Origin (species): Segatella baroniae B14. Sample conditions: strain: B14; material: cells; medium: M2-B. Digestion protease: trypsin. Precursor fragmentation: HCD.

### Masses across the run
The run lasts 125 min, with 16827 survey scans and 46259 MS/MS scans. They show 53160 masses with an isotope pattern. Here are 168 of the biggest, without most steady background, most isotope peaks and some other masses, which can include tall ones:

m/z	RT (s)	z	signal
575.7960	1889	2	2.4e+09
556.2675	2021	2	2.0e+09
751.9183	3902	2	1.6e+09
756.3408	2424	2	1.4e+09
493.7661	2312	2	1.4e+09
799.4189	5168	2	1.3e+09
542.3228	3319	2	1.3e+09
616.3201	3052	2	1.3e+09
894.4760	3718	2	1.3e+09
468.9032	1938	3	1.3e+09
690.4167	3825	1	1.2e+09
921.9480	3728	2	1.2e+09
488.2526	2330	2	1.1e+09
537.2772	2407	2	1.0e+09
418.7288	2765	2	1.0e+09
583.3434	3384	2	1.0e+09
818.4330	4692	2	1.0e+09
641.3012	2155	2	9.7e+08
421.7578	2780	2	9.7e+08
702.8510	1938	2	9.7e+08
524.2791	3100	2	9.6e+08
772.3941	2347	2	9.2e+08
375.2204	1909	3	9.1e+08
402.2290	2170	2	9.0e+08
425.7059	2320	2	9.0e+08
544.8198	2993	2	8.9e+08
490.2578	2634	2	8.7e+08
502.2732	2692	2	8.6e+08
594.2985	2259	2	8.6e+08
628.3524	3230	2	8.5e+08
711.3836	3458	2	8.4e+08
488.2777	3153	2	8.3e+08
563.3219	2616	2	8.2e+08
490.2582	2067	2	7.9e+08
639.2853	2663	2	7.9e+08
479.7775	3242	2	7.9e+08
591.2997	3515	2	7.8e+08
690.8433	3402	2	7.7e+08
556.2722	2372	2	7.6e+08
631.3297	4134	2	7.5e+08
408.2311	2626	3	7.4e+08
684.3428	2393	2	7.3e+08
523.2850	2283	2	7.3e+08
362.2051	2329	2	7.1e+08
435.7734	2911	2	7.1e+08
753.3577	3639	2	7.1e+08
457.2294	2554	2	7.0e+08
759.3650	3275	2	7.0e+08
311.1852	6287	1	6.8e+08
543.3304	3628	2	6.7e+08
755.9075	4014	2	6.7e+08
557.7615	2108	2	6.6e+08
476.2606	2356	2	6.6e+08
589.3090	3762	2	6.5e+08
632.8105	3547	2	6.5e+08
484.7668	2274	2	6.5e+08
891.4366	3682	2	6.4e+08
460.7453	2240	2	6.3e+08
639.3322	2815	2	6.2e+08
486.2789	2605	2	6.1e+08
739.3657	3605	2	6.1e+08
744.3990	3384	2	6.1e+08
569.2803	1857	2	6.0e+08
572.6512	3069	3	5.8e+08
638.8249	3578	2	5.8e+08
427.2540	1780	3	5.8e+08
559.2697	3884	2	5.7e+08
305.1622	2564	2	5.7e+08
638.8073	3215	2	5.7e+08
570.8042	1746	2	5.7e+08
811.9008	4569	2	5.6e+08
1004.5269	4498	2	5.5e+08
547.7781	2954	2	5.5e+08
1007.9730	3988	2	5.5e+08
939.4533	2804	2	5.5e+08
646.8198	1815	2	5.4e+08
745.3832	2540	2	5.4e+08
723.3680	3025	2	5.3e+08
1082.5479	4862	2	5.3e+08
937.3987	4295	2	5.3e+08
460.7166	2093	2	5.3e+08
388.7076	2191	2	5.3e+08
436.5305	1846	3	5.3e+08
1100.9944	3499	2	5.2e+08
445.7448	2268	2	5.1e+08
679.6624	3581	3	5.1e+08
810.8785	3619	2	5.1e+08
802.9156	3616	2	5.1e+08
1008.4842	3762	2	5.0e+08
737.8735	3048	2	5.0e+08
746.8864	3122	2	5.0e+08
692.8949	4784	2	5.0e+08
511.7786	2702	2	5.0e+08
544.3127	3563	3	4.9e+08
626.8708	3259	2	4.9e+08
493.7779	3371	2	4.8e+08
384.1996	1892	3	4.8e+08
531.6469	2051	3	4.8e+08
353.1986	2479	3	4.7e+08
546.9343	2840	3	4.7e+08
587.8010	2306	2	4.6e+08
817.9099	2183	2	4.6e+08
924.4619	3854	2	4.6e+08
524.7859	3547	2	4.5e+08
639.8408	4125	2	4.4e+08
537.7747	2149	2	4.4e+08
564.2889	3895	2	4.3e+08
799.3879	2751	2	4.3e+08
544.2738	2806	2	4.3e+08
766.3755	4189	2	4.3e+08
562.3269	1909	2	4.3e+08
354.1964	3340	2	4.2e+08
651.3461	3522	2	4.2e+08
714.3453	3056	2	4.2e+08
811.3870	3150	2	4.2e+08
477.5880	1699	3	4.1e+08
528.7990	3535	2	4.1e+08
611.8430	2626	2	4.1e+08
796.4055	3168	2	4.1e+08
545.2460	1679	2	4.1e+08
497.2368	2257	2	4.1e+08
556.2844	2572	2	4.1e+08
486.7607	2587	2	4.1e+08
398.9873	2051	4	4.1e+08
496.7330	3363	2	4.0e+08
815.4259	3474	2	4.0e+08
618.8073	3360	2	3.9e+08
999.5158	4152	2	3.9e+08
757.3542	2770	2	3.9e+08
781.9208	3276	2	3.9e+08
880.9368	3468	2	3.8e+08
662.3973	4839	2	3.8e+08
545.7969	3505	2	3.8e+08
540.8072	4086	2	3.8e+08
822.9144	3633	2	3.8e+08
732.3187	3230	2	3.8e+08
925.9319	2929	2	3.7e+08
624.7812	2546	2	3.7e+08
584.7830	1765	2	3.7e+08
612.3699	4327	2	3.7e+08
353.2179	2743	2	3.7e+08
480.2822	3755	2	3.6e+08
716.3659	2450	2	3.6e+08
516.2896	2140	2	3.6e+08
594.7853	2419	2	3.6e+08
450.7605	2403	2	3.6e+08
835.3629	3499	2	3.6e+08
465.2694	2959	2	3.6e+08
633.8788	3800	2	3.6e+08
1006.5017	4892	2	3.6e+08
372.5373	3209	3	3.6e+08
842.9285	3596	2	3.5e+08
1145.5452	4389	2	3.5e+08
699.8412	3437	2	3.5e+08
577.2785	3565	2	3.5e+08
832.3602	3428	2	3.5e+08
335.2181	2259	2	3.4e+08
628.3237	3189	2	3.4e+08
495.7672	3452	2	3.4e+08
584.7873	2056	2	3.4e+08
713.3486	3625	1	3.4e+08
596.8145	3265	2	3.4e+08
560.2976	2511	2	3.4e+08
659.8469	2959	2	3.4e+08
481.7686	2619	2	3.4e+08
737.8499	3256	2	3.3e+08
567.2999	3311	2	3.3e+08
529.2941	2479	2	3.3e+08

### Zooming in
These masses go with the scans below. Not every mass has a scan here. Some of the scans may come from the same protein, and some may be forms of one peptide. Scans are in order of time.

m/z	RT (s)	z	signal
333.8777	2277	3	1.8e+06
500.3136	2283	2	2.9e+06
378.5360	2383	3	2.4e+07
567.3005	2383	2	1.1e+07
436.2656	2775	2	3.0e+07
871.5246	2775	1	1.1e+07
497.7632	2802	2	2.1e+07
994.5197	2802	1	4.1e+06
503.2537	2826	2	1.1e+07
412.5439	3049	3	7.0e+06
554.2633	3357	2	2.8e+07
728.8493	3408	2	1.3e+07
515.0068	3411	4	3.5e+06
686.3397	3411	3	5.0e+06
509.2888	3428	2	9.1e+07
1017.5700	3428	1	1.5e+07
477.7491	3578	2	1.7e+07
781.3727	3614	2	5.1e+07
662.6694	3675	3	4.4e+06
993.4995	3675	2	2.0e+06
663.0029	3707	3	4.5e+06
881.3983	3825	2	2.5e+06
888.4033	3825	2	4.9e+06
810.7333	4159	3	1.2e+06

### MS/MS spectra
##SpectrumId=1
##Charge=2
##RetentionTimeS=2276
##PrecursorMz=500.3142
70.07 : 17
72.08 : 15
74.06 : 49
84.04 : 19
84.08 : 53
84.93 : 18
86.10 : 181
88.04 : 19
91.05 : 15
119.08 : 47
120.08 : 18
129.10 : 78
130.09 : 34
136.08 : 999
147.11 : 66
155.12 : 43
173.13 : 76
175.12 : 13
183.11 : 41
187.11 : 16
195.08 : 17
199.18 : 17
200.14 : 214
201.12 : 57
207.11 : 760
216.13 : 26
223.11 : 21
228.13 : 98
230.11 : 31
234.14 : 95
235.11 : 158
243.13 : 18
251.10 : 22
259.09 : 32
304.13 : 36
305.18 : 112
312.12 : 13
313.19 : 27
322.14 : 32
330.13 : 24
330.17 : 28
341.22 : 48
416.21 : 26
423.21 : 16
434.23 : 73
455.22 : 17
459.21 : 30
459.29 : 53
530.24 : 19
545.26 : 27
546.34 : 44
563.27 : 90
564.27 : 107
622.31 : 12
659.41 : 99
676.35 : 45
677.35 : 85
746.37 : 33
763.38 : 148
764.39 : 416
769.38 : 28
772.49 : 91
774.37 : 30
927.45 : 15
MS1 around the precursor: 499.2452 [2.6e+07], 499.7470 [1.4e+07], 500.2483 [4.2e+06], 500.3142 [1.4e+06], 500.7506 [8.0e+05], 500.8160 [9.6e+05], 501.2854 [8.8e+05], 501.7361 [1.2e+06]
Annotated peaks: 70.07 [P immonium], 84.08 [K-NH3 immonium], 86.10 [L/I immonium], 129.10 [y1-H2O+], 130.09 [y1-NH3+], 147.11 [y1+], 200.14 [a2+], 228.13 [b2+], 341.22 [b3+], 459.29 [y4+], 659.41 [y6+], 772.49 [y7+]
Peptide: NLIISPSKK
Confidence in the match: 90%

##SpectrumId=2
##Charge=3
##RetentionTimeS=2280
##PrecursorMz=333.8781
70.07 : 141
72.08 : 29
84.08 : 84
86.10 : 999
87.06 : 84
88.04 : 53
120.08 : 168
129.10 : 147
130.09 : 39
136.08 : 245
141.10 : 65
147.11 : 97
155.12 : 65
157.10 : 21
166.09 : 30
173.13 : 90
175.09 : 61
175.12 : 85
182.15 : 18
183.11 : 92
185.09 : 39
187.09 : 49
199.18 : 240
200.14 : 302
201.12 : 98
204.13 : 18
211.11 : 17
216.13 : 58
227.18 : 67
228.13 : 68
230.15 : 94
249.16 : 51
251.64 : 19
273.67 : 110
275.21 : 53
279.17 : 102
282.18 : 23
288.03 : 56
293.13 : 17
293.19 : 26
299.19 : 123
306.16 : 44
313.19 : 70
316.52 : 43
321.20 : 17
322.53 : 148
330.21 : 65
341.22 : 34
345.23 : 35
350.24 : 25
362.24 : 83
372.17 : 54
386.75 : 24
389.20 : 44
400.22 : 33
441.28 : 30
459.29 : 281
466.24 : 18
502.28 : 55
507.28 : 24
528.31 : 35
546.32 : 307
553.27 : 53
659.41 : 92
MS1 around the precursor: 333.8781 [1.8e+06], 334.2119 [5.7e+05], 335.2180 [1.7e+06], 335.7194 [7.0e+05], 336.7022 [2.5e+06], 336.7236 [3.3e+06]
The same neutral mass as scan 1, in a different charge state and at about the same time. Recurring here: scan 1's b2+, b3+, y1+, y4+ and y6+.
Annotated peaks: 70.07 [P immonium], 84.08 [K-NH3 immonium], 86.10 [L/I immonium], 87.06 [a1+], 129.10 [y1-H2O+], 130.09 [y1-NH3+], 147.11 [y1+], 157.10 [int(SP-CO)], 173.13 [int(IS-CO)], 183.11 [int(IS-H2O)], 185.09 [int(SP)], 199.18 [int(LI-CO)], 200.14 [a2+], 201.12 [int(IS)], 211.11 [b2-NH3+], 216.13 [int(SK)], 227.18 [int(LI)], 228.13 [b2+], 230.15 [y4++], 273.67 [y5++], 275.21 [y2+], 313.19 [int(PSK)], 321.20 [y6-H2O++], 330.21 [y6++], 341.22 [b3+], 362.24 [y3+], 386.75 [y7++], 400.22 [int(SPSK)], 441.28 [y4-H2O+], 459.29 [y4+], 528.31 [y5-H2O+], 546.32 [y5+], 659.41 [y6+]
Peptide: NLIISPSKK
Confidence in the match: 99%

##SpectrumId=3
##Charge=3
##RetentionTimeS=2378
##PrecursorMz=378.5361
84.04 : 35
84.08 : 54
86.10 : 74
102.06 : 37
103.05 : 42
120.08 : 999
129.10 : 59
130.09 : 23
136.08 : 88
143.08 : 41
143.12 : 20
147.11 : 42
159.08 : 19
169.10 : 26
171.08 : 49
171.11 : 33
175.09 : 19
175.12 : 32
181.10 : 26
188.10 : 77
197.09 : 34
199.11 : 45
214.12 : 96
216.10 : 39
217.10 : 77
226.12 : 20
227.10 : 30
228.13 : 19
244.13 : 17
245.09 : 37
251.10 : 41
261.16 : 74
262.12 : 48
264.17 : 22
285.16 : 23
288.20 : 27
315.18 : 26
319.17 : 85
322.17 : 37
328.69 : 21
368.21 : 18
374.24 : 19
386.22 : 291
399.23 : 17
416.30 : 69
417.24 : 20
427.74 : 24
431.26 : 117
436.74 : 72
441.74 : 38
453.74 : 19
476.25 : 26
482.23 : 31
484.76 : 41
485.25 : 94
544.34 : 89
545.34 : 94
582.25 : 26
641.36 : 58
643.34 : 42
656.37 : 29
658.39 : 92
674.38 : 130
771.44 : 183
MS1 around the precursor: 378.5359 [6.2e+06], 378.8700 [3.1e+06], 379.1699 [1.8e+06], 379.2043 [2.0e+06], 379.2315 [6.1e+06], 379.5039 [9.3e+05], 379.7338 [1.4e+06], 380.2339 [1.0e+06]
Annotated peaks: 84.04 [E-H2O immonium], 84.08 [K-NH3 immonium], 86.10 [L/I immonium], 102.06 [E immonium], 120.08 [F immonium], 129.10 [y1-H2O+], 130.09 [y1-NH3+], 147.11 [y1+], 171.11 [int(TP-CO)], 181.10 [int(TP-H2O)], 188.10 [int(NT-CO)], 199.11 [int(TP)], 216.10 [int(NT)], 227.10 [int(PE)], 245.09 [b2-NH3+], 262.12 [b2+], 264.17 [y4-H2O++], 328.69 [y5-H2O++], 386.22 [y6++], 416.30 [y3+], 427.74 [y7-H2O++], 436.74 [y7++], 484.76 [y8-H2O++], 485.25 [y8-NH3++], 545.34 [y4+], 656.37 [y5-H2O+], 674.38 [y5+], 771.44 [y6+]
Peptide: FNTPEELRK
Confidence in the match: 99%
Another precursor seems to contribute: VNIGINK, charge 2, m/z 379.23; its peaks: 214.12 [b2+], 261.16 [y2+], 374.24 [y3+], 431.26 [y4+], 544.34 [y5+], 658.39 [y6+]

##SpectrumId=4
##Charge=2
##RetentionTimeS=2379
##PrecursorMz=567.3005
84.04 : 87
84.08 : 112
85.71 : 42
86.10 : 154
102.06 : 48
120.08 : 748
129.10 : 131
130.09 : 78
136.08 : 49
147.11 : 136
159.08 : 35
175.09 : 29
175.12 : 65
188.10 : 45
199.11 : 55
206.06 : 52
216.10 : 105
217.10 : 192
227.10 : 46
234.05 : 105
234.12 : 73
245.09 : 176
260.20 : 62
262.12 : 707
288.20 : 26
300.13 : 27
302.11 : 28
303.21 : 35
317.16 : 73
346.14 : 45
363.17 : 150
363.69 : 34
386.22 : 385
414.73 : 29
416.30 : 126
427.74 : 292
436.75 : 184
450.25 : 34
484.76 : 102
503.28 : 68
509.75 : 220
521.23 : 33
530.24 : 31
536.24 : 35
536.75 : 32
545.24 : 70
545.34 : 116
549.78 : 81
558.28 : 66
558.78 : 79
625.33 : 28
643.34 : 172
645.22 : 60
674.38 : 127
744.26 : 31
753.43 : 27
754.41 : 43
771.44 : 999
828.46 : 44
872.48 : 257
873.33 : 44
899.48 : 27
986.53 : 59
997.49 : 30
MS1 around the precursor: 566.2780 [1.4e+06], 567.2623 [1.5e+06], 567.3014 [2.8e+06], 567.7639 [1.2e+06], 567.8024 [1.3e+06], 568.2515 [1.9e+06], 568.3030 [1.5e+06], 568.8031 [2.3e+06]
Same neutral mass as scan 3, in a different charge state and at about the same time. The peaks in common include that scan's b2+, y1+, y3+, y4+, y5+, y6+, y6++ and y7++.
Annotated peaks: 84.04 [E-H2O immonium], 84.08 [K-NH3 immonium], 86.10 [L/I immonium], 102.06 [E immonium], 120.08 [F immonium], 129.10 [y1-H2O+], 130.09 [y1-NH3+], 147.11 [y1+], 188.10 [int(NT-CO)], 199.11 [int(TP)], 216.10 [int(NT)], 227.10 [int(PE)], 234.12 [a2+], 245.09 [b2-NH3+], 262.12 [b2+], 303.21 [y2+], 346.14 [b3-NH3+], 363.17 [b3+], 386.22 [y6++], 416.30 [y3+], 427.74 [y7-H2O++], 436.75 [y7++], 484.76 [y8-H2O++], 545.34 [y4+], 558.78 [precursor-NH3++], 625.33 [int(PEELR)], 674.38 [y5+], 753.43 [y6-H2O+], 754.41 [y6-NH3+], 771.44 [y6+], 872.48 [y7+], 986.53 [y8+]
Peptide: FNTPEELRK
Confidence in the match: 99%

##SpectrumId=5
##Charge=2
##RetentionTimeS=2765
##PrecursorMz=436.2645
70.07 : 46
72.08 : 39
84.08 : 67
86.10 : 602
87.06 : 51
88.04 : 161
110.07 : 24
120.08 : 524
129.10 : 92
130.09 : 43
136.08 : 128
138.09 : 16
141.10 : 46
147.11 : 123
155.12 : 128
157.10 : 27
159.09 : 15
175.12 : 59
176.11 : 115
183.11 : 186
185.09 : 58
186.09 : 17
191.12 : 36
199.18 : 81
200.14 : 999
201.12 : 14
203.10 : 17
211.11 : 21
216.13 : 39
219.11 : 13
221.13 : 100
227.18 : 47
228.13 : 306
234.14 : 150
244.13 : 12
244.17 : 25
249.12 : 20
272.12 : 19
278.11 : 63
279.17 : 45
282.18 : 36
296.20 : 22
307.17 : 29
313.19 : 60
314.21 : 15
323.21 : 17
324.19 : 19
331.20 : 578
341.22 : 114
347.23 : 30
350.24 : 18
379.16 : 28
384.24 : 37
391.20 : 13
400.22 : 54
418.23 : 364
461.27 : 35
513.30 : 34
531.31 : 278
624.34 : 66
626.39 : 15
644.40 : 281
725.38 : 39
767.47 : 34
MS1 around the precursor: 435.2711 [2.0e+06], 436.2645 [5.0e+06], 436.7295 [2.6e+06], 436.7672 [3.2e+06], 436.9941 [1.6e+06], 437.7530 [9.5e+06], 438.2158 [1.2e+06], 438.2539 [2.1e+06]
Compared with scan 2, the neutral mass is about 128.10 Da lighter. Shared peaks include that scan's b2+, b3+ and y1+. Shifted by that mass: scan 2's y3+ to 234.14 (y2+ here), y4+ to 331.20 (y3+ here), y5+ to 418.23 (y4+ here), y6+ to 531.31 (y5+ here).
Annotated peaks: 70.07 [P immonium], 84.08 [K-NH3 immonium], 86.10 [L/I immonium], 87.06 [a1+], 129.10 [y1-H2O+], 130.09 [y1-NH3+], 147.11 [y1+], 157.10 [int(SP-CO)], 183.11 [int(IS-H2O)], 185.09 [int(SP)], 199.18 [int(LI-CO)], 200.14 [a2+], 201.12 [int(IS)], 211.11 [b2-NH3+], 216.13 [y2-H2O+], 227.18 [int(LI)], 228.13 [b2+], 234.14 [y2+], 272.12 [int(SPS)], 296.20 [int(IIS-H2O)], 313.19 [y3-H2O+], 314.21 [int(IIS)], 323.21 [b3-H2O+], 324.19 [b3-NH3+], 331.20 [y3+], 341.22 [b3+], 400.22 [y4-H2O+], 418.23 [y4+], 513.30 [y5-H2O+], 531.31 [y5+], 626.39 [y6-H2O+], 644.40 [y6+]
Peptide: NLIISPSK
Confidence in the match: 99%
Another precursor seems to contribute: FTYNLSK, charge 2, m/z 436.73; its peaks: 249.12 [b2+], 347.23 [y3+], 461.27 [y4+], 624.34 [y5+], 725.38 [y6+]

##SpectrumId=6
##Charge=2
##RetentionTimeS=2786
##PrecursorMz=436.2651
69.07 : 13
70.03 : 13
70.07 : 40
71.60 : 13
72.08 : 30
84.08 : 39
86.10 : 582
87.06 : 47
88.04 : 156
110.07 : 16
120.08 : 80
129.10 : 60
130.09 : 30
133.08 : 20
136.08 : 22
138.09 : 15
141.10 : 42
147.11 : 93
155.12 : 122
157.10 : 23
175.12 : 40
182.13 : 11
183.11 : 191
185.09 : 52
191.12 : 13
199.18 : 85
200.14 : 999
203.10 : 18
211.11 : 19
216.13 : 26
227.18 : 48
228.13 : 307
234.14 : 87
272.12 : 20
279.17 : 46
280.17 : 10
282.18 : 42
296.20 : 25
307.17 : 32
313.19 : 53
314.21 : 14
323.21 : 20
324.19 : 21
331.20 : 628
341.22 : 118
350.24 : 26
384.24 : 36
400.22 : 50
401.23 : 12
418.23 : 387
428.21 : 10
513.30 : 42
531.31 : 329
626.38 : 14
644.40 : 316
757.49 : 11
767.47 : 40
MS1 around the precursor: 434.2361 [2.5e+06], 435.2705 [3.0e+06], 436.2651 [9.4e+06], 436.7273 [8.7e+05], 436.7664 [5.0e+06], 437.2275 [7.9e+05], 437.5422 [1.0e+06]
Same precursor as scan 5 and at about the same time. Recurring here: scan 5's b2+, b3+, y1+, y2+, y3+, y4+, y5+ and y6+.
Annotated peaks: 70.07 [P immonium], 84.08 [K-NH3 immonium], 86.10 [L/I immonium], 87.06 [a1+], 129.10 [y1-H2O+], 130.09 [y1-NH3+], 147.11 [y1+], 157.10 [int(SP-CO)], 185.09 [int(SP)], 199.18 [int(LI-CO)], 200.14 [a2+], 211.11 [b2-NH3+], 216.13 [y2-H2O+], 227.18 [int(LI)], 228.13 [b2+], 234.14 [y2+], 272.12 [int(SPS)], 296.20 [int(IIS-H2O)], 313.19 [y3-H2O+], 314.21 [int(IIS)], 323.21 [b3-H2O+], 324.19 [b3-NH3+], 331.20 [y3+], 341.22 [b3+], 400.22 [y4-H2O+], 418.23 [y4+], 513.30 [y5-H2O+], 531.31 [y5+], 626.38 [y6-H2O+], 644.40 [y6+]
Peptide: NLIISPSK
Confidence in the match: 99%

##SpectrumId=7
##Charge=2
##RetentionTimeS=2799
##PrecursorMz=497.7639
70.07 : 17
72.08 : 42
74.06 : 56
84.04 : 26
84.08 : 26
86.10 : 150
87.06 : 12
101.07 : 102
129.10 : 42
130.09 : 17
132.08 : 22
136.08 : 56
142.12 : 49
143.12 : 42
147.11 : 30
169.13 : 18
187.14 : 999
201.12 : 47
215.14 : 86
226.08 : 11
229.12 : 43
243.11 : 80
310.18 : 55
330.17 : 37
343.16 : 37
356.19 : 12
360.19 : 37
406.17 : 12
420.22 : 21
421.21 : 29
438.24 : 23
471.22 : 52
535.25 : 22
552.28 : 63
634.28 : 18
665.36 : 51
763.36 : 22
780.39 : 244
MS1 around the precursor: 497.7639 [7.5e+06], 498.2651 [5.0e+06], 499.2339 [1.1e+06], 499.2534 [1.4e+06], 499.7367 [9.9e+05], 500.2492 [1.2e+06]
Annotated peaks: 74.06 [a1+], 84.04 [Q-NH3 immonium], 84.08 [K-NH3 immonium], 86.10 [L/I immonium], 87.06 [N immonium], 101.07 [Q immonium], 129.10 [y1-H2O+], 130.09 [y1-NH3+], 136.08 [Y immonium], 147.11 [y1+], 187.14 [a2+], 201.12 [int(ID-CO)], 215.14 [b2+], 229.12 [int(ID)], 243.11 [int(NQ)], 310.18 [y2+], 330.17 [b3+], 343.16 [int(DIN)], 356.19 [int(INQ)], 406.17 [int(NQY)], 420.22 [y3-H2O+], 421.21 [y3-NH3+], 438.24 [y3+], 471.22 [int(DINQ)], 535.25 [y4-NH3+], 552.28 [y4+], 665.36 [y5+], 763.36 [y6-NH3+], 780.39 [y6+]
Peptide: TIDINQYK
Confidence in the match: 99%

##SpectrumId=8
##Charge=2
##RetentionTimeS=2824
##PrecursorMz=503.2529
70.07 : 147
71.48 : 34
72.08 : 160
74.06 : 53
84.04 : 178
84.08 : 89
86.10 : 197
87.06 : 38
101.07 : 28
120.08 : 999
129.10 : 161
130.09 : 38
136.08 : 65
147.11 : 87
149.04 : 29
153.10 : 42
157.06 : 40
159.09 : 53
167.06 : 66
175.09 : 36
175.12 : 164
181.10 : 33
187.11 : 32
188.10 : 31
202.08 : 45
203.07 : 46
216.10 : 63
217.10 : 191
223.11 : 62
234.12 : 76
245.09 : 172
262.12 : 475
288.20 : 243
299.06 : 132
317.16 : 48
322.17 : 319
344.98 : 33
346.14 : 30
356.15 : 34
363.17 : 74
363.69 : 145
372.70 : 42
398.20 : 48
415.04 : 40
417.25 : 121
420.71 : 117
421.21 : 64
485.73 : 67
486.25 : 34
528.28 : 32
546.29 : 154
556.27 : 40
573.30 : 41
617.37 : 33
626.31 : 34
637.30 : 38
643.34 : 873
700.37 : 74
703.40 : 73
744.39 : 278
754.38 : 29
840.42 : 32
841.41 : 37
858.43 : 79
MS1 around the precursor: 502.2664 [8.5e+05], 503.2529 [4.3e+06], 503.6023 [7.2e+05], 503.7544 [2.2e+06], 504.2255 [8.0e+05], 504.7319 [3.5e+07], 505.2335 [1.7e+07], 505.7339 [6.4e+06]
Compared with scan 4, the neutral mass is about 128.10 Da lighter. Recurring here: scan 4's b2+ and b3+. Moved by the same mass: that scan's y2+ to 175.12 (y1+ here), y3+ to 288.20 (y2+ here), y4+ to 417.25 (y3+ here), y5+ to 546.29 (y4+ here), y6+ to 643.34 (y5+ here).
Annotated peaks: 70.07 [P immonium], 74.06 [T immonium], 84.04 [E-H2O immonium], 86.10 [L/I immonium], 87.06 [N immonium], 120.08 [F immonium], 175.12 [y1+], 188.10 [int(NT-CO)], 216.10 [int(NT)], 234.12 [a2+], 245.09 [b2-NH3+], 262.12 [b2+], 288.20 [y2+], 322.17 [y5++], 346.14 [b3-NH3+], 356.15 [int(PEE)], 363.17 [b3+], 363.69 [y6-H2O++], 372.70 [y6++], 417.25 [y3+], 420.71 [y7-H2O++], 421.21 [y7-NH3++], 528.28 [y4-H2O+], 546.29 [y4+], 626.31 [y5-NH3+], 643.34 [y5+], 744.39 [y6+], 840.42 [y7-H2O+], 841.41 [y7-NH3+], 858.43 [y7+]
Peptide: FNTPEELR
Confidence in the match: 99%

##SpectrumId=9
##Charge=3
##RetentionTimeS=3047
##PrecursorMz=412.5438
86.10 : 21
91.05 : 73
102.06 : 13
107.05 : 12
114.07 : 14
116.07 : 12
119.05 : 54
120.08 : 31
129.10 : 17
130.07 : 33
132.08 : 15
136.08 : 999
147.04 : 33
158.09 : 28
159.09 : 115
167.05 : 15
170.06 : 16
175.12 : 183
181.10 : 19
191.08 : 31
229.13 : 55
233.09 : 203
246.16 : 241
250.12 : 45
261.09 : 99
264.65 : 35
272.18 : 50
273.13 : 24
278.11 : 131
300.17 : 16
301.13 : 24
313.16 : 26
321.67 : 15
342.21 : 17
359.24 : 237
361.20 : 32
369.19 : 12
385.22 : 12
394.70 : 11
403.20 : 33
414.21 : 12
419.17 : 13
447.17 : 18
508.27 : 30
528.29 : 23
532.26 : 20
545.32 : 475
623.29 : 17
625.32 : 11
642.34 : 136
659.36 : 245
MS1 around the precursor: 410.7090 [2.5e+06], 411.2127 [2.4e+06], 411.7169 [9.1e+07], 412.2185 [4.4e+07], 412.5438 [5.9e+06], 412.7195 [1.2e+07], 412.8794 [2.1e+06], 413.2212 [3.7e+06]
Annotated peaks: 86.10 [L/I immonium], 102.06 [E immonium], 120.08 [F immonium], 158.09 [y1-NH3+], 159.09 [W immonium], 175.12 [y1+], 361.20 [y2+], 508.27 [y3+], 623.29 [y4+]
Peptide: KLQNEDFWR
Confidence in the match: 90%

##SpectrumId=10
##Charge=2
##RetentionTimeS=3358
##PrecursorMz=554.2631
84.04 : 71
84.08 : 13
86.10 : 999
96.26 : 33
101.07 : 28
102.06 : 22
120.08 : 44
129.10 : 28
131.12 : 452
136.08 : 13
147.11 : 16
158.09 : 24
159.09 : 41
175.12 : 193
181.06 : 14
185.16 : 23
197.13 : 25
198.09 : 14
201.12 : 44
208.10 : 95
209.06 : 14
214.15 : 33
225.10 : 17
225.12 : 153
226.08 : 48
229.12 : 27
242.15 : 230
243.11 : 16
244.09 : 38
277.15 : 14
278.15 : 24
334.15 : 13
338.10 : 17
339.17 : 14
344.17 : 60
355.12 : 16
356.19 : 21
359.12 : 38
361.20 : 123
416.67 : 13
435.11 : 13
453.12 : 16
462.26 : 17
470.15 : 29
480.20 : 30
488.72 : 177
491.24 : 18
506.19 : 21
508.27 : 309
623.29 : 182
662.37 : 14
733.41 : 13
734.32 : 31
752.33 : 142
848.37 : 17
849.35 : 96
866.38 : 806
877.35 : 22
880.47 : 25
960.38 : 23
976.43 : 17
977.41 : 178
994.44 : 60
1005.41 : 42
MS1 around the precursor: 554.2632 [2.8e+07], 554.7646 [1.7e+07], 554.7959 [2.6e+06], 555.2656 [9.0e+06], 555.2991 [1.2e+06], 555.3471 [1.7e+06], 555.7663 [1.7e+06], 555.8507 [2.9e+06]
Compared with scan 9, the neutral mass is about 128.10 Da lighter. Shared peaks include that scan's y1+, y2+, y3+ and y4+.
Annotated peaks: 84.04 [E-H2O immonium], 86.10 [L/I immonium], 101.07 [Q immonium], 102.06 [E immonium], 120.08 [F immonium], 158.09 [y1-NH3+], 159.09 [W immonium], 175.12 [y1+], 214.15 [a2+], 225.12 [b2-NH3+], 226.08 [int(NE-H2O)], 242.15 [b2+], 243.11 [int(QN)], 244.09 [int(NE)], 334.15 [int(FW)], 339.17 [b3-NH3+], 344.17 [y2-NH3+], 356.19 [b3+], 359.12 [int(NED)], 361.20 [y2+], 488.72 [y7-H2O++], 491.24 [y3-NH3+], 506.19 [int(NEDF)], 508.27 [y3+], 623.29 [y4+], 734.32 [y5-H2O+], 752.33 [y5+], 848.37 [y6-H2O+], 849.35 [y6-NH3+], 866.38 [y6+], 976.43 [y7-H2O+], 977.41 [y7-NH3+], 994.44 [y7+]
Peptide: LQNEDFWR
Confidence in the match: 99%
Another precursor seems to contribute: VEFATVSIDK, charge 2, m/z 554.80; its peaks: 147.11 [y1+], 229.12 [b2+], 462.26 [y4+], 662.37 [y6+], 733.41 [y7+], 880.47 [y8+]

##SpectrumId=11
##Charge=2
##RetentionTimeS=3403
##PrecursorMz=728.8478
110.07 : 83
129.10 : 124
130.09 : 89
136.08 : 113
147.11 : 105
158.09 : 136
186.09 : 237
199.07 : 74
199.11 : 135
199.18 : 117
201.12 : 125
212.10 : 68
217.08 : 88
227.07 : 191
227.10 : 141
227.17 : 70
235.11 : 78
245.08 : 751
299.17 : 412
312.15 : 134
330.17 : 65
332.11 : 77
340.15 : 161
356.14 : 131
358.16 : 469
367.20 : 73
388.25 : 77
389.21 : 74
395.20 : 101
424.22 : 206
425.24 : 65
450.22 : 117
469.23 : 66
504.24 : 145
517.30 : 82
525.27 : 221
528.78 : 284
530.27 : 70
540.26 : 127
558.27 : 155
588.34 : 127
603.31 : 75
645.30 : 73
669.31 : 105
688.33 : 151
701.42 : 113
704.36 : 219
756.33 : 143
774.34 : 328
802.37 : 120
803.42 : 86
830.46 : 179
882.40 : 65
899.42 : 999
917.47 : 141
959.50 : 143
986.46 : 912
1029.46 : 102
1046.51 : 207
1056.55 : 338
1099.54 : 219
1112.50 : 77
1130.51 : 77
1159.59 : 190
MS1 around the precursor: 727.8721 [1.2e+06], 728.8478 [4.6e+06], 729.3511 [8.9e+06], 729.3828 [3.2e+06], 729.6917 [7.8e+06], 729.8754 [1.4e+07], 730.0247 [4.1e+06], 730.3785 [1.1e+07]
Annotated peaks: 129.10 [y1-H2O+], 130.09 [y1-NH3+], 136.08 [Y immonium], 147.11 [y1+], 199.18 [int(LL-CO)], 201.12 [int(LS)], 212.10 [int(PN)], 217.08 [a2+], 227.07 [b2-H2O+], 227.17 [int(LL)], 245.08 [b2+], 330.17 [a3+], 340.15 [b3-H2O+], 358.16 [b3+], 367.20 [y3+], 424.22 [y4+], 450.22 [y8++], 525.27 [y5+], 540.26 [b5-H2O+], 688.33 [y6+], 802.37 [y7+], 882.40 [y8-NH3+], 899.42 [y8+], 986.46 [y9+], 1099.54 [y10+]
Peptide: EDLLSPNYTGGYK
Confidence in the match: 99%
Another precursor seems to contribute: NALLENVTVDANGK, charge 2, m/z 729.38; its peaks: 186.09 [b2+], 299.17 [b3+], 389.21 [y4+], 504.24 [y5+], 603.31 [y6+], 704.36 [y7+], 917.47 [y9+], 1046.51 [y10+], 1159.59 [y11+]

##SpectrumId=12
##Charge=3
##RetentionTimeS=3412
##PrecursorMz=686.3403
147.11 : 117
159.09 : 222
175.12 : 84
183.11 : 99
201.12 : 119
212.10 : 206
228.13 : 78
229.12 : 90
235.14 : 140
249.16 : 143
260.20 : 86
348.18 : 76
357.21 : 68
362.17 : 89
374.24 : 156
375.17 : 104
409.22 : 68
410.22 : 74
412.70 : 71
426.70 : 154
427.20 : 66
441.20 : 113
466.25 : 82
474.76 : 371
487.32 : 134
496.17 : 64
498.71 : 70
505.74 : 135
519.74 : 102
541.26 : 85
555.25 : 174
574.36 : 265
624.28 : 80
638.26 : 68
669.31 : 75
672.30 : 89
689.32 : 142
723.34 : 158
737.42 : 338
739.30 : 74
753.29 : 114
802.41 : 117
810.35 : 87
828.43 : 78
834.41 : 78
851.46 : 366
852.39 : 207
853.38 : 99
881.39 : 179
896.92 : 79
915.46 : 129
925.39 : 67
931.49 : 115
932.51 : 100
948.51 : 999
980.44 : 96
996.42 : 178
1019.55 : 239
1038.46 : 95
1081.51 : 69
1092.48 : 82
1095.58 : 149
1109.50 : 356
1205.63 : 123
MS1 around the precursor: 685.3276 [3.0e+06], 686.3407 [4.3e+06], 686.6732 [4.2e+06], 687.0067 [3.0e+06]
Annotated peaks: 147.11 [y1+], 159.09 [W immonium], 201.12 [a2+], 212.10 [int(PN)], 228.13 [int(LN)], 229.12 [b2+], 260.20 [y2+], 357.21 [b3+], 362.17 [b6++], 374.24 [y3+], 375.17 [int(PNY)], 426.70 [b7++], 466.25 [y8-NH3++], 474.76 [y8++], 487.32 [y4+], 496.17 [int(DNHE)], 519.74 [b8++], 555.25 [b9++], 574.36 [y5+], 689.32 [int(PNYSLN)], 723.34 [b6+], 737.42 [y6+], 851.46 [y7+], 931.49 [y8-NH3+], 948.51 [y8+], 1019.55 [y9+], 1038.46 [b8+], 1081.51 [a9+], 1092.48 [b9-NH3+], 1109.50 [b9+], 1205.63 [y10+]
Peptide: LDKDNHEWAPNYSLNIK
Confidence in the match: 99%

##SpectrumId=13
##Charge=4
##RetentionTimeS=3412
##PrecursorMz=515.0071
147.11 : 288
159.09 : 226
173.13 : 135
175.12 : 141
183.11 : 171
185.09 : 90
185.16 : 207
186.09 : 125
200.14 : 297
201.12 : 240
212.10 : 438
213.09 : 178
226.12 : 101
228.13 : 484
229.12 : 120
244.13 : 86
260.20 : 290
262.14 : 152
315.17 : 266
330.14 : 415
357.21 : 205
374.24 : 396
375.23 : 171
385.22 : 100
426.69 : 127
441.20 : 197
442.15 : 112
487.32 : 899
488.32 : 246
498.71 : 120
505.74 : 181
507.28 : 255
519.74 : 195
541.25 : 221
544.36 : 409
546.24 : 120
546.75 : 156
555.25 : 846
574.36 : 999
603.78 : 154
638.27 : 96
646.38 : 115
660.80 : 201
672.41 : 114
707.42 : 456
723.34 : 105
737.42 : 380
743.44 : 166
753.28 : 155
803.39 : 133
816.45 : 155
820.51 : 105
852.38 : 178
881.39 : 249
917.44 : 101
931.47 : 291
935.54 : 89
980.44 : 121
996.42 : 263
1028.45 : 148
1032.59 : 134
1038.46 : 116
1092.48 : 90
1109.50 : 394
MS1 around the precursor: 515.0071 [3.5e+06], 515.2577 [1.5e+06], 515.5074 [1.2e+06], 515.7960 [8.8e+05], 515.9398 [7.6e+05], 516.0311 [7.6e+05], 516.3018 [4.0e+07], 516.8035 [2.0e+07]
The same neutral mass as scan 12, at another charge and at about the same time. Recurring here: scan 12's b9+, b9++, y1+, y2+, y3+, y4+, y5+ and y6+.
Annotated peaks: 147.11 [y1+], 159.09 [W immonium], 200.14 [int(LN-CO)], 201.12 [a2+], 212.10 [int(PN)], 228.13 [int(LN)], 229.12 [b2+], 244.13 [int(DK)], 260.20 [y2+], 315.17 [int(SLN)], 357.21 [b3+], 374.24 [y3+], 426.69 [b7++], 487.32 [y4+], 519.74 [b8++], 546.24 [b9-H2O++], 546.75 [b9-NH3++], 555.25 [b9++], 574.36 [y5+], 603.78 [b10++], 660.80 [b11++], 723.34 [b6+], 737.42 [y6+], 852.38 [b7+], 1038.46 [b8+], 1109.50 [b9+]
Peptide: LDKDNHEWAPNYSLNIK
Confidence in the match: 99%
Another precursor seems to contribute: VINLDKESEPDIYGAIKR, charge 4, m/z 515.78; its peaks: 175.12 [y1+], 544.36 [y5+], 707.42 [y6+], 820.51 [y7+], 1032.59 [y9+]

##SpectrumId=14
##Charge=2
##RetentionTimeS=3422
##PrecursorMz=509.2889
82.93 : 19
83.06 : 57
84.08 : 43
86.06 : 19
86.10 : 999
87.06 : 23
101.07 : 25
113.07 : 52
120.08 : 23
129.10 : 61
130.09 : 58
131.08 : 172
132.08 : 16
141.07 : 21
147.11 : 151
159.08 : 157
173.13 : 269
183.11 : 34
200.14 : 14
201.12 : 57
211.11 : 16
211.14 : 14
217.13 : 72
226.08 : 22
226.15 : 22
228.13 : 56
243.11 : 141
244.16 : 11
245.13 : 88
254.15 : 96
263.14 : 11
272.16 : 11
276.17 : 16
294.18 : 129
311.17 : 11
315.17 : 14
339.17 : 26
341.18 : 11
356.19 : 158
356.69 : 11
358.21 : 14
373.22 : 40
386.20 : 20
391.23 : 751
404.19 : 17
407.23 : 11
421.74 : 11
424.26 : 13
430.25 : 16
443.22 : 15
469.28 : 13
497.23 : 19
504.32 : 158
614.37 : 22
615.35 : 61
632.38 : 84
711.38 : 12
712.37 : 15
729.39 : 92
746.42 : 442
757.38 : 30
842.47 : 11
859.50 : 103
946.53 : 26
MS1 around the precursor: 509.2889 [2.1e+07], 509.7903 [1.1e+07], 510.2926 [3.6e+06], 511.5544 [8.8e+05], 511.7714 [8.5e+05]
Annotated peaks: 84.08 [K-NH3 immonium], 86.10 [L/I immonium], 87.06 [N immonium], 101.07 [Q immonium], 120.08 [F immonium], 129.10 [y1-H2O+], 130.09 [y1-NH3+], 131.08 [a2+], 141.07 [b2-H2O+], 147.11 [y1+], 159.08 [b2+], 173.13 [int(SI-CO)], 183.11 [int(SI-H2O)], 200.14 [int(IN-CO)], 201.12 [int(SI)], 211.14 [int(LP)], 217.13 [int(PF-CO)], 228.13 [int(IN)], 243.11 [int(NQ)], 244.16 [a3+], 245.13 [int(PF)], 254.15 [b3-H2O+], 272.16 [b3+], 276.17 [y2-H2O+], 294.18 [y2+], 315.17 [int(SIN)], 356.19 [int(INQ)], 358.21 [int(LPF)], 373.22 [y3-H2O+], 386.20 [b4+], 391.23 [y3+], 421.74 [y7-NH3++], 430.25 [y7++], 443.22 [int(SINQ)], 497.23 [b5-NH3+], 504.32 [y4+], 615.35 [y5-NH3+], 632.38 [y5+], 729.39 [y6-NH3+], 746.42 [y6+], 842.47 [y7-NH3+], 859.50 [y7+], 946.53 [y8+]
Peptide: ASINQLPFK
Confidence in the match: 99%

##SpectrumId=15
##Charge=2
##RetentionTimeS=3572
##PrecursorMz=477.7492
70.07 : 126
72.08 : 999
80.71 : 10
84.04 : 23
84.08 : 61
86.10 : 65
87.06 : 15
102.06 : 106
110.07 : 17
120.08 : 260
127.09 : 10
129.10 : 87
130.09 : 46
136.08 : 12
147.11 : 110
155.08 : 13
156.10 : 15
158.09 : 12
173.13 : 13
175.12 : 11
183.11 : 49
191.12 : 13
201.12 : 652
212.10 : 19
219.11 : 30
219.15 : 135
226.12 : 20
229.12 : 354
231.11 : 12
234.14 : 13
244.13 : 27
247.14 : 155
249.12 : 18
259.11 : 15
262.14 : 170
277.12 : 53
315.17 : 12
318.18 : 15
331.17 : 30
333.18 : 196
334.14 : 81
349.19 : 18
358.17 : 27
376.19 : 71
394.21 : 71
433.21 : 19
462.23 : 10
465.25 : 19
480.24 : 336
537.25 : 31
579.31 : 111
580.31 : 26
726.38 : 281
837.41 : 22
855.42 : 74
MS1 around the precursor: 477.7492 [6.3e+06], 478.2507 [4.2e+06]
Annotated peaks: 72.08 [V immonium], 84.04 [E-H2O immonium], 84.08 [K-NH3 immonium], 102.06 [E immonium], 120.08 [F immonium], 129.10 [y1-H2O+], 130.09 [y1-NH3+], 147.11 [y1+], 191.12 [int(FA-CO)], 201.12 [a2+], 219.11 [int(FA)], 219.15 [int(FV-CO)], 229.12 [b2+], 244.13 [y2-H2O+], 247.14 [int(FV)], 249.12 [int(EF-CO)], 259.11 [int(EF-H2O)], 262.14 [y2+], 277.12 [int(EF)], 315.17 [y3-H2O+], 318.18 [int(VFA)], 333.18 [y3+], 334.14 [int(FAD)], 358.17 [b3-H2O+], 376.19 [b3+], 394.21 [int(FVF)], 433.21 [int(VFAD)], 462.23 [y4-H2O+], 465.25 [int(FVFA)], 480.24 [y4+], 579.31 [y5+], 726.38 [y6+], 837.41 [y7-H2O+], 855.42 [y7+]
Peptide: VEFVFADK
Confidence in the match: 99%

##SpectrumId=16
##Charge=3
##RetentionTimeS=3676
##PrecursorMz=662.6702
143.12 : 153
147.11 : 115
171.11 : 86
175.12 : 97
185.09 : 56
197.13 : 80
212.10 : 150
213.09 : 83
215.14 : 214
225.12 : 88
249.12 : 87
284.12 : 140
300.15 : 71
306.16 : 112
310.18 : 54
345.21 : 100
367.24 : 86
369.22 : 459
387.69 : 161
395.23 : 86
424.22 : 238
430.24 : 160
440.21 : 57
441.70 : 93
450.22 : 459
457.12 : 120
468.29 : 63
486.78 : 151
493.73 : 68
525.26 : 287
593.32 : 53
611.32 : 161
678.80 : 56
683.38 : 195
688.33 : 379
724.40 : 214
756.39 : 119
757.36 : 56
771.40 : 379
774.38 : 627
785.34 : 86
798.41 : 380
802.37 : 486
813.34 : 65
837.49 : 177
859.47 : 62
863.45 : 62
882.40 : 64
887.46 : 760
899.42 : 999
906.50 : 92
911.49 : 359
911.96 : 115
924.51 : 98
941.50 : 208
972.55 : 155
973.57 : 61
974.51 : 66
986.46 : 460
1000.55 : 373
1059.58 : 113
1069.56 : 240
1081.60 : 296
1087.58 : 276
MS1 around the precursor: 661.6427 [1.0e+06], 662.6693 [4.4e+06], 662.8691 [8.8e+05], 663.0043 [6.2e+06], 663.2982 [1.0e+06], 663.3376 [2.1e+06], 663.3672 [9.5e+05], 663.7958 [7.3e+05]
Against scan 11, this peptide measures about 529.31 Da heavier. The peaks in common include that scan's y1+, y4+, y5+, y6+, y7+, y8+, y8++ and y9+. Moved by the same mass: that scan's b2+ to 774.38 (b6+ here), b3+ to 887.46 (b7+ here).
Annotated peaks: 147.11 [y1+], 185.09 [int(SP)], 212.10 [int(PN)], 310.18 [y2+], 387.69 [b6++], 424.22 [y4+], 441.70 [y8-NH3++], 450.22 [y8++], 493.73 [y9++], 525.26 [y5+], 611.32 [int(PLRED)], 688.33 [y6+], 724.40 [int(PLREDL)], 774.38 [b6+], 785.34 [y7-NH3+], 802.37 [y7+], 863.45 [y15++], 882.40 [y8-NH3+], 887.46 [b7+], 899.42 [y8+], 911.96 [y16++], 972.55 [a8+], 986.46 [y9+], 1000.55 [b8+], 1059.58 [a9+], 1069.56 [b9-H2O+], 1087.58 [b9+]
Peptide: YPLREDLLSPNYTGGYK
Confidence in the match: 99%

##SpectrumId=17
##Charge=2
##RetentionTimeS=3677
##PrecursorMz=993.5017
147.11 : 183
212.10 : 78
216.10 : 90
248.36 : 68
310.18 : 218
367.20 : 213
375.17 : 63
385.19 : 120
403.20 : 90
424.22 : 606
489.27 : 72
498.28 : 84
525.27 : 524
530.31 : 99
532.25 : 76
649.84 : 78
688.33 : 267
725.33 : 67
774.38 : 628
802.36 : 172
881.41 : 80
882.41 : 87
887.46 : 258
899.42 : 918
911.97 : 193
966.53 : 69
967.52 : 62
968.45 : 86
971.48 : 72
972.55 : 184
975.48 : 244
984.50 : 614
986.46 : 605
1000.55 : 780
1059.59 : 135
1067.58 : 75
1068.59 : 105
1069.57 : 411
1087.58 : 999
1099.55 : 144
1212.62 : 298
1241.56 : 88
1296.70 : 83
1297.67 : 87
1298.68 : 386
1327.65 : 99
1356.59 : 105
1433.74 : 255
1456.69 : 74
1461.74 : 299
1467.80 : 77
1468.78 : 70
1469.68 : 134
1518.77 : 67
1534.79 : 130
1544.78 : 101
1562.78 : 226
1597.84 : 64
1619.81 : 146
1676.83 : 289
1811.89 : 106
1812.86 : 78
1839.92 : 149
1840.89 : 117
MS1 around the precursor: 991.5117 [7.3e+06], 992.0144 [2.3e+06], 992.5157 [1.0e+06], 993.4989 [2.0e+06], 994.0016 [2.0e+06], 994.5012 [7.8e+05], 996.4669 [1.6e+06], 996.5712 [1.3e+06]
The same neutral mass as scan 16, at another charge and at about the same time. Recurring here: scan 16's y1+, y2+, y4+, y5+, y6+, y8+, y9+ and y16++.
Annotated peaks: 147.11 [y1+], 212.10 [int(PN)], 216.10 [int(TGG)], 310.18 [y2+], 367.20 [y3+], 375.17 [int(PNY)], 424.22 [y4+], 525.27 [y5+], 530.31 [b4+], 649.84 [b11++], 688.33 [y6+], 774.38 [b6+], 881.41 [y8-H2O+], 882.41 [y8-H2O+ iso1], 887.46 [b7+], 899.42 [y8+], 911.97 [y16++], 968.45 [y9-H2O+], 972.55 [a8+], 984.50 [precursor-H2O++], 986.46 [y9+], 1000.55 [b8+], 1059.59 [a9+], 1069.57 [b9-H2O+], 1087.58 [b9+], 1099.55 [y10+], 1212.62 [y11+], 1298.68 [b11+], 1327.65 [y12+], 1433.74 [a12+], 1456.69 [y13+], 1461.74 [b12+], 1534.79 [a13+], 1544.78 [b13-H2O+], 1562.78 [b13+], 1619.81 [b14+], 1676.83 [b15+]
Peptide: YPLREDLLSPNYTGGYK
Confidence in the match: 99%

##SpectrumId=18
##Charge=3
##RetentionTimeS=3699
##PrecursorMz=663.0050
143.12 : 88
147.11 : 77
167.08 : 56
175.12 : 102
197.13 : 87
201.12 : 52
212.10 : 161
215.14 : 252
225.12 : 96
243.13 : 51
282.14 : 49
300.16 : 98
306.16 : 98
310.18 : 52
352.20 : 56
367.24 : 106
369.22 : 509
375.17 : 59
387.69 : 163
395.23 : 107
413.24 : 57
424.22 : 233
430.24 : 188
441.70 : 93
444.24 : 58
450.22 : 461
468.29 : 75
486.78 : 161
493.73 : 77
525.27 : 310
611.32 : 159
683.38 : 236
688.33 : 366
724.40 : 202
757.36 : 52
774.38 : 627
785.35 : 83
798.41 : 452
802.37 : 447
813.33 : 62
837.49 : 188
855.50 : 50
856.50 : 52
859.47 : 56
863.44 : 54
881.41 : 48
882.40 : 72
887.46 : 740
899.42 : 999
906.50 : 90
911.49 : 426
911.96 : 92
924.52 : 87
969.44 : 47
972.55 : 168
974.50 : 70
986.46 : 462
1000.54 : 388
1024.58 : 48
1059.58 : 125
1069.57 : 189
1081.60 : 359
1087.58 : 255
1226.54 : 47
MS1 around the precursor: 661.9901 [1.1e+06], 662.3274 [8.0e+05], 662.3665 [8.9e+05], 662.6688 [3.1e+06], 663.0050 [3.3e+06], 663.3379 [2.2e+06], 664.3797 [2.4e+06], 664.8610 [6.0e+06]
Annotated peaks: 147.11 [y1+], 201.12 [int(LS)], 212.10 [int(PN)], 310.18 [y2+], 375.17 [int(PNY)], 387.69 [b6++], 424.22 [y4+], 441.70 [y8-NH3++], 444.24 [b7++], 450.22 [y8++], 493.73 [y9++], 525.27 [y5+], 611.32 [int(PLRED)], 688.33 [y6+], 724.40 [int(PLREDL)], 757.36 [b6-NH3+], 774.38 [b6+], 785.35 [y7-NH3+], 802.37 [y7+], 863.44 [y15++], 881.41 [y8-H2O+], 882.40 [y8-NH3+], 887.46 [b7+], 899.42 [y8+], 911.96 [y16++], 969.44 [y9-NH3+], 972.55 [a8+], 986.46 [y9+], 1000.54 [b8+], 1059.58 [a9+], 1069.57 [b9-H2O+], 1087.58 [b9+]
Peptide: YPLREDLLSPNYTGGYK as its M+1 isotope
Confidence in the match: 99%

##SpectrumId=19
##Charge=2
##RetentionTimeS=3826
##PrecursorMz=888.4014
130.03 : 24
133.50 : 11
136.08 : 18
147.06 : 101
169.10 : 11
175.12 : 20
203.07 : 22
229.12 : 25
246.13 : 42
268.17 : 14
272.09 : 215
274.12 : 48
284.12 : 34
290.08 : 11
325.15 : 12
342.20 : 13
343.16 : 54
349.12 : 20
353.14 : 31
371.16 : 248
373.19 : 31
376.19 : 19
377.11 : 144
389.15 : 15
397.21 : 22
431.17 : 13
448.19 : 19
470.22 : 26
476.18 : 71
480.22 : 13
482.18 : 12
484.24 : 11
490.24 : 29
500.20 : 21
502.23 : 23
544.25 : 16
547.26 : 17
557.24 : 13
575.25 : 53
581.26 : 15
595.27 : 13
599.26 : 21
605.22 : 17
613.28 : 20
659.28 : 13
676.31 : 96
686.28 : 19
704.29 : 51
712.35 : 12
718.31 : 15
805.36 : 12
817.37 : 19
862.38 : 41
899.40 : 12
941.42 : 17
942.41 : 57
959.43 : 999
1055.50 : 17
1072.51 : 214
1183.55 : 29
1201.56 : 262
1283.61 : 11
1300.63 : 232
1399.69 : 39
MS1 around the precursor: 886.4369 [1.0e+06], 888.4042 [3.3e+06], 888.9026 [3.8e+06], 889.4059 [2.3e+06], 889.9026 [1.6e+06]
Annotated peaks: 175.12 [y1+], 203.07 [b2+], 229.12 [int(VE)], 246.13 [int(C[Propionamide]V-CO)], 268.17 [int(LPG)], 274.12 [int(C[Propionamide]V)], 284.12 [int(PGE)], 290.08 [int(DC[Propionamide])], 342.20 [int(VEL)], 349.12 [a3+], 373.19 [int(C[Propionamide]VV)], 376.19 [y3+], 377.11 [b3+], 389.15 [int(DC[Propionamide]V)], 397.21 [int(ELPG)], 448.19 [a4+], 476.18 [b4+], 480.22 [y8++], 490.24 [y4+], 502.23 [int(C[Propionamide]VVE)], 547.26 [a5+], 557.24 [b5-H2O+], 575.25 [b5+], 676.31 [y5+], 686.28 [b6-H2O+], 704.29 [b6+], 805.36 [y6+], 817.37 [b7+], 862.38 [y7+], 941.42 [y8-H2O+], 942.41 [y8-NH3+], 959.43 [y8+], 1072.51 [y9+], 1183.55 [y10-H2O+], 1201.56 [y10+], 1283.61 [y11-NH3+], 1300.63 [y11+], 1399.69 [y12+]
Peptide: SDC[Propionamide]VVELPGEWNSNR
Confidence in the match: 90%

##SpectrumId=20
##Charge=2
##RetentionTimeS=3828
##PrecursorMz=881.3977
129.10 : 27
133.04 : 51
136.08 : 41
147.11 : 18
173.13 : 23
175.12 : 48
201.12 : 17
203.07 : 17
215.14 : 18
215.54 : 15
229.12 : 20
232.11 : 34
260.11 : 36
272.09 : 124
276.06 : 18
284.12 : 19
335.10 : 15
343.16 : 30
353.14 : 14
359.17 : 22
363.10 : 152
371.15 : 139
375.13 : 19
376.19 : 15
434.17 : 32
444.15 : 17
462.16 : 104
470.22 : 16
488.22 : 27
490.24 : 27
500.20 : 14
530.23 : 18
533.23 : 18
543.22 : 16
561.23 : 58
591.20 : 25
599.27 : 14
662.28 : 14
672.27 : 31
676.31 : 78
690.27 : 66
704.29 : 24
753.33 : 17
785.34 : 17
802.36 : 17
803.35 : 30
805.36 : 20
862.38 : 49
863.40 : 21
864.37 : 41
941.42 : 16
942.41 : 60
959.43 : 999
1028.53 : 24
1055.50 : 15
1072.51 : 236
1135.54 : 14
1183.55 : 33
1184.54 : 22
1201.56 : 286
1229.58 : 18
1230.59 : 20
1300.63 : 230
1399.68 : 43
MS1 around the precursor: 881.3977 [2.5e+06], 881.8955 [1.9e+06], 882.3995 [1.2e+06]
Against scan 19, this peptide measures about 14.01 Da lighter. The peaks in common include that scan's y5+, y6+, y7+, y8+, y9+, y10+, y11+ and y12+. Shifted by that mass: scan 19's b3+ to 363.10, b4+ to 462.16, b5+ to 561.23, b6+ to 690.27, b7+ to 803.35.
Annotated peaks: 133.04 [C(cam) immonium], 175.12 [y1+], 201.12 [int(VE-CO)], 203.07 [b2+], 229.12 [int(VE)], 232.11 [int(C[Carbamidomethyl]V-CO)], 260.11 [int(C[Carbamidomethyl]V)], 276.06 [int(DC[Carbamidomethyl])], 284.12 [int(PGE)], 335.10 [a3+], 359.17 [int(C[Carbamidomethyl]VV)], 363.10 [b3+], 375.13 [int(DC[Carbamidomethyl]V)], 376.19 [y3+], 434.17 [a4+], 444.15 [b4-H2O+], 462.16 [b4+], 488.22 [int(C[Carbamidomethyl]VVE)], 490.24 [y4+], 533.23 [a5+], 543.22 [b5-H2O+], 561.23 [b5+], 662.28 [a6+], 672.27 [b6-H2O+], 676.31 [y5+], 690.27 [b6+], 785.34 [b7-H2O+], 803.35 [b7+], 805.36 [y6+], 862.38 [y7+], 941.42 [y8-H2O+], 942.41 [y8-NH3+], 959.43 [y8+], 1072.51 [y9+], 1183.55 [y10-H2O+], 1184.54 [y10-NH3+], 1201.56 [y10+], 1300.63 [y11+], 1399.68 [y12+]
Peptide: SDC[Carbamidomethyl]VVELPGEWNSNR
Confidence in the match: 99%

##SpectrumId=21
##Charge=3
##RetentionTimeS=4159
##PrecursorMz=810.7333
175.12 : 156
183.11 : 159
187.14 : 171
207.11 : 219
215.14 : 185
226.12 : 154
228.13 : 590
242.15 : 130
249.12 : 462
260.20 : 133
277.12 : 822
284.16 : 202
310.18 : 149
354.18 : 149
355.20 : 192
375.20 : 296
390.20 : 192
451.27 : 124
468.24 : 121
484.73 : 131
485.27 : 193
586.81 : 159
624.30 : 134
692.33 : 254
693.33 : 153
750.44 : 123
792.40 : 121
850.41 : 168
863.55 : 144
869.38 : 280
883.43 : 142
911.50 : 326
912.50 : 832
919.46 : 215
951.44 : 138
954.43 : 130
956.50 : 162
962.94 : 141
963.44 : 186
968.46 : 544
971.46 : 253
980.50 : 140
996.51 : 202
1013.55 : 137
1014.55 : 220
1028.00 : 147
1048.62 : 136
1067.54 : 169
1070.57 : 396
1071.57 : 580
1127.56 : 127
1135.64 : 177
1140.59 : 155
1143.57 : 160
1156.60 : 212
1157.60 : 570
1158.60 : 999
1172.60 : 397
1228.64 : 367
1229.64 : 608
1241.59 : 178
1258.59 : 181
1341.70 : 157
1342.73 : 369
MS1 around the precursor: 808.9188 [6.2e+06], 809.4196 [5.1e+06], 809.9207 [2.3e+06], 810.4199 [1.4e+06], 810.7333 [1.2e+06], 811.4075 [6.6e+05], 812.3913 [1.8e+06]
Annotated peaks: 187.14 [y3++], 228.13 [b2+], 260.20 [y2+], 375.20 [b3+], 850.41 [y14++], 956.50 [y8+], 962.94 [b16-NH3++], 963.44 [b16-NH3++ iso1], 971.46 [b16++], 1028.00 [y17++], 1067.54 [y9-NH3+]
Peptide: LNFINQSNYNHQYAAYDLIK as its M+1 isotope
Confidence in the match: 80%
Other contenders: something unlisted (confidence 20%)

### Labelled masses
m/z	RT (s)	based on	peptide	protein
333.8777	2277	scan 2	NLIISPSKK	Putative lipoprotein (D8E0N4)
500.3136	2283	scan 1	NLIISPSKK	Putative lipoprotein (D8E0N4)
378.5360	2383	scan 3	FNTPEELRK	rplM
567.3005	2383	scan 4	FNTPEELRK	rplM
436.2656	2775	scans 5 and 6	NLIISPSK	Putative lipoprotein (D8E0N4)
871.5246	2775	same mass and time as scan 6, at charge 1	NLIISPSK	Putative lipoprotein (D8E0N4)
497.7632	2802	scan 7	TIDINQYK	rplM
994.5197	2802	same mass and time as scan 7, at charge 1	TIDINQYK	rplM
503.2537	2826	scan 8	FNTPEELR	rplM
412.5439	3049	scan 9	KLQNEDFWR	Putative lipoprotein (D8E0N4)
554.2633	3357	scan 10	LQNEDFWR	Putative lipoprotein (D8E0N4)
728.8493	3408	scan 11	EDLLSPNYTGGYK	Putative lipoprotein (D8E0N4)
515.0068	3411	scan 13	LDKDNHEWAPNYSLNIK	Putative lipoprotein (D8E0N4)
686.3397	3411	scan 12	LDKDNHEWAPNYSLNIK	Putative lipoprotein (D8E0N4)
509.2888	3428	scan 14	ASINQLPFK	Putative lipoprotein (D8E0N4)
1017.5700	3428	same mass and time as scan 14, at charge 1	ASINQLPFK	Putative lipoprotein (D8E0N4)
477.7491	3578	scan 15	VEFVFADK	Putative lipoprotein (D8E0N4)
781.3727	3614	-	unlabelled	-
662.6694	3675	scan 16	YPLREDLLSPNYTGGYK	Putative lipoprotein (D8E0N4)
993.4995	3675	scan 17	YPLREDLLSPNYTGGYK	Putative lipoprotein (D8E0N4)
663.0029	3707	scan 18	YPLREDLLSPNYTGGYK as its M+1 isotope	Putative lipoprotein (D8E0N4)
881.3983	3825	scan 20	SDC[Carbamidomethyl]VVELPGEWNSNR	Putative lipoprotein (D8E0N4)
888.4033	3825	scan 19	SDC[Propionamide]VVELPGEWNSNR	Putative lipoprotein (D8E0N4)
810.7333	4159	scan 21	LNFINQSNYNHQYAAYDLIK as its M+1 isotope (uncertain)	Putative lipoprotein (D8E0N4), if the peptide is right

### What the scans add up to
- Scans 1, 2, 5, 6, 9, 10, 11, 12, 13, 14, 15, 16, 17, 18, 19 and 20: 10 peptides of Putative lipoprotein (PBR_0861, D8E0N4, Segatella baroniae). These scans cover residues 59-75, 96-104, 108-115 and 121-170 of its 236 residues. Scan 21 may belong here too.
- Scans 3, 4, 7 and 8: 3 peptides of Large ribosomal subunit protein uL13 (rplM, D8DTE6, Segatella baroniae). These scans cover residues 91-99 and 146-153 of its 153 residues.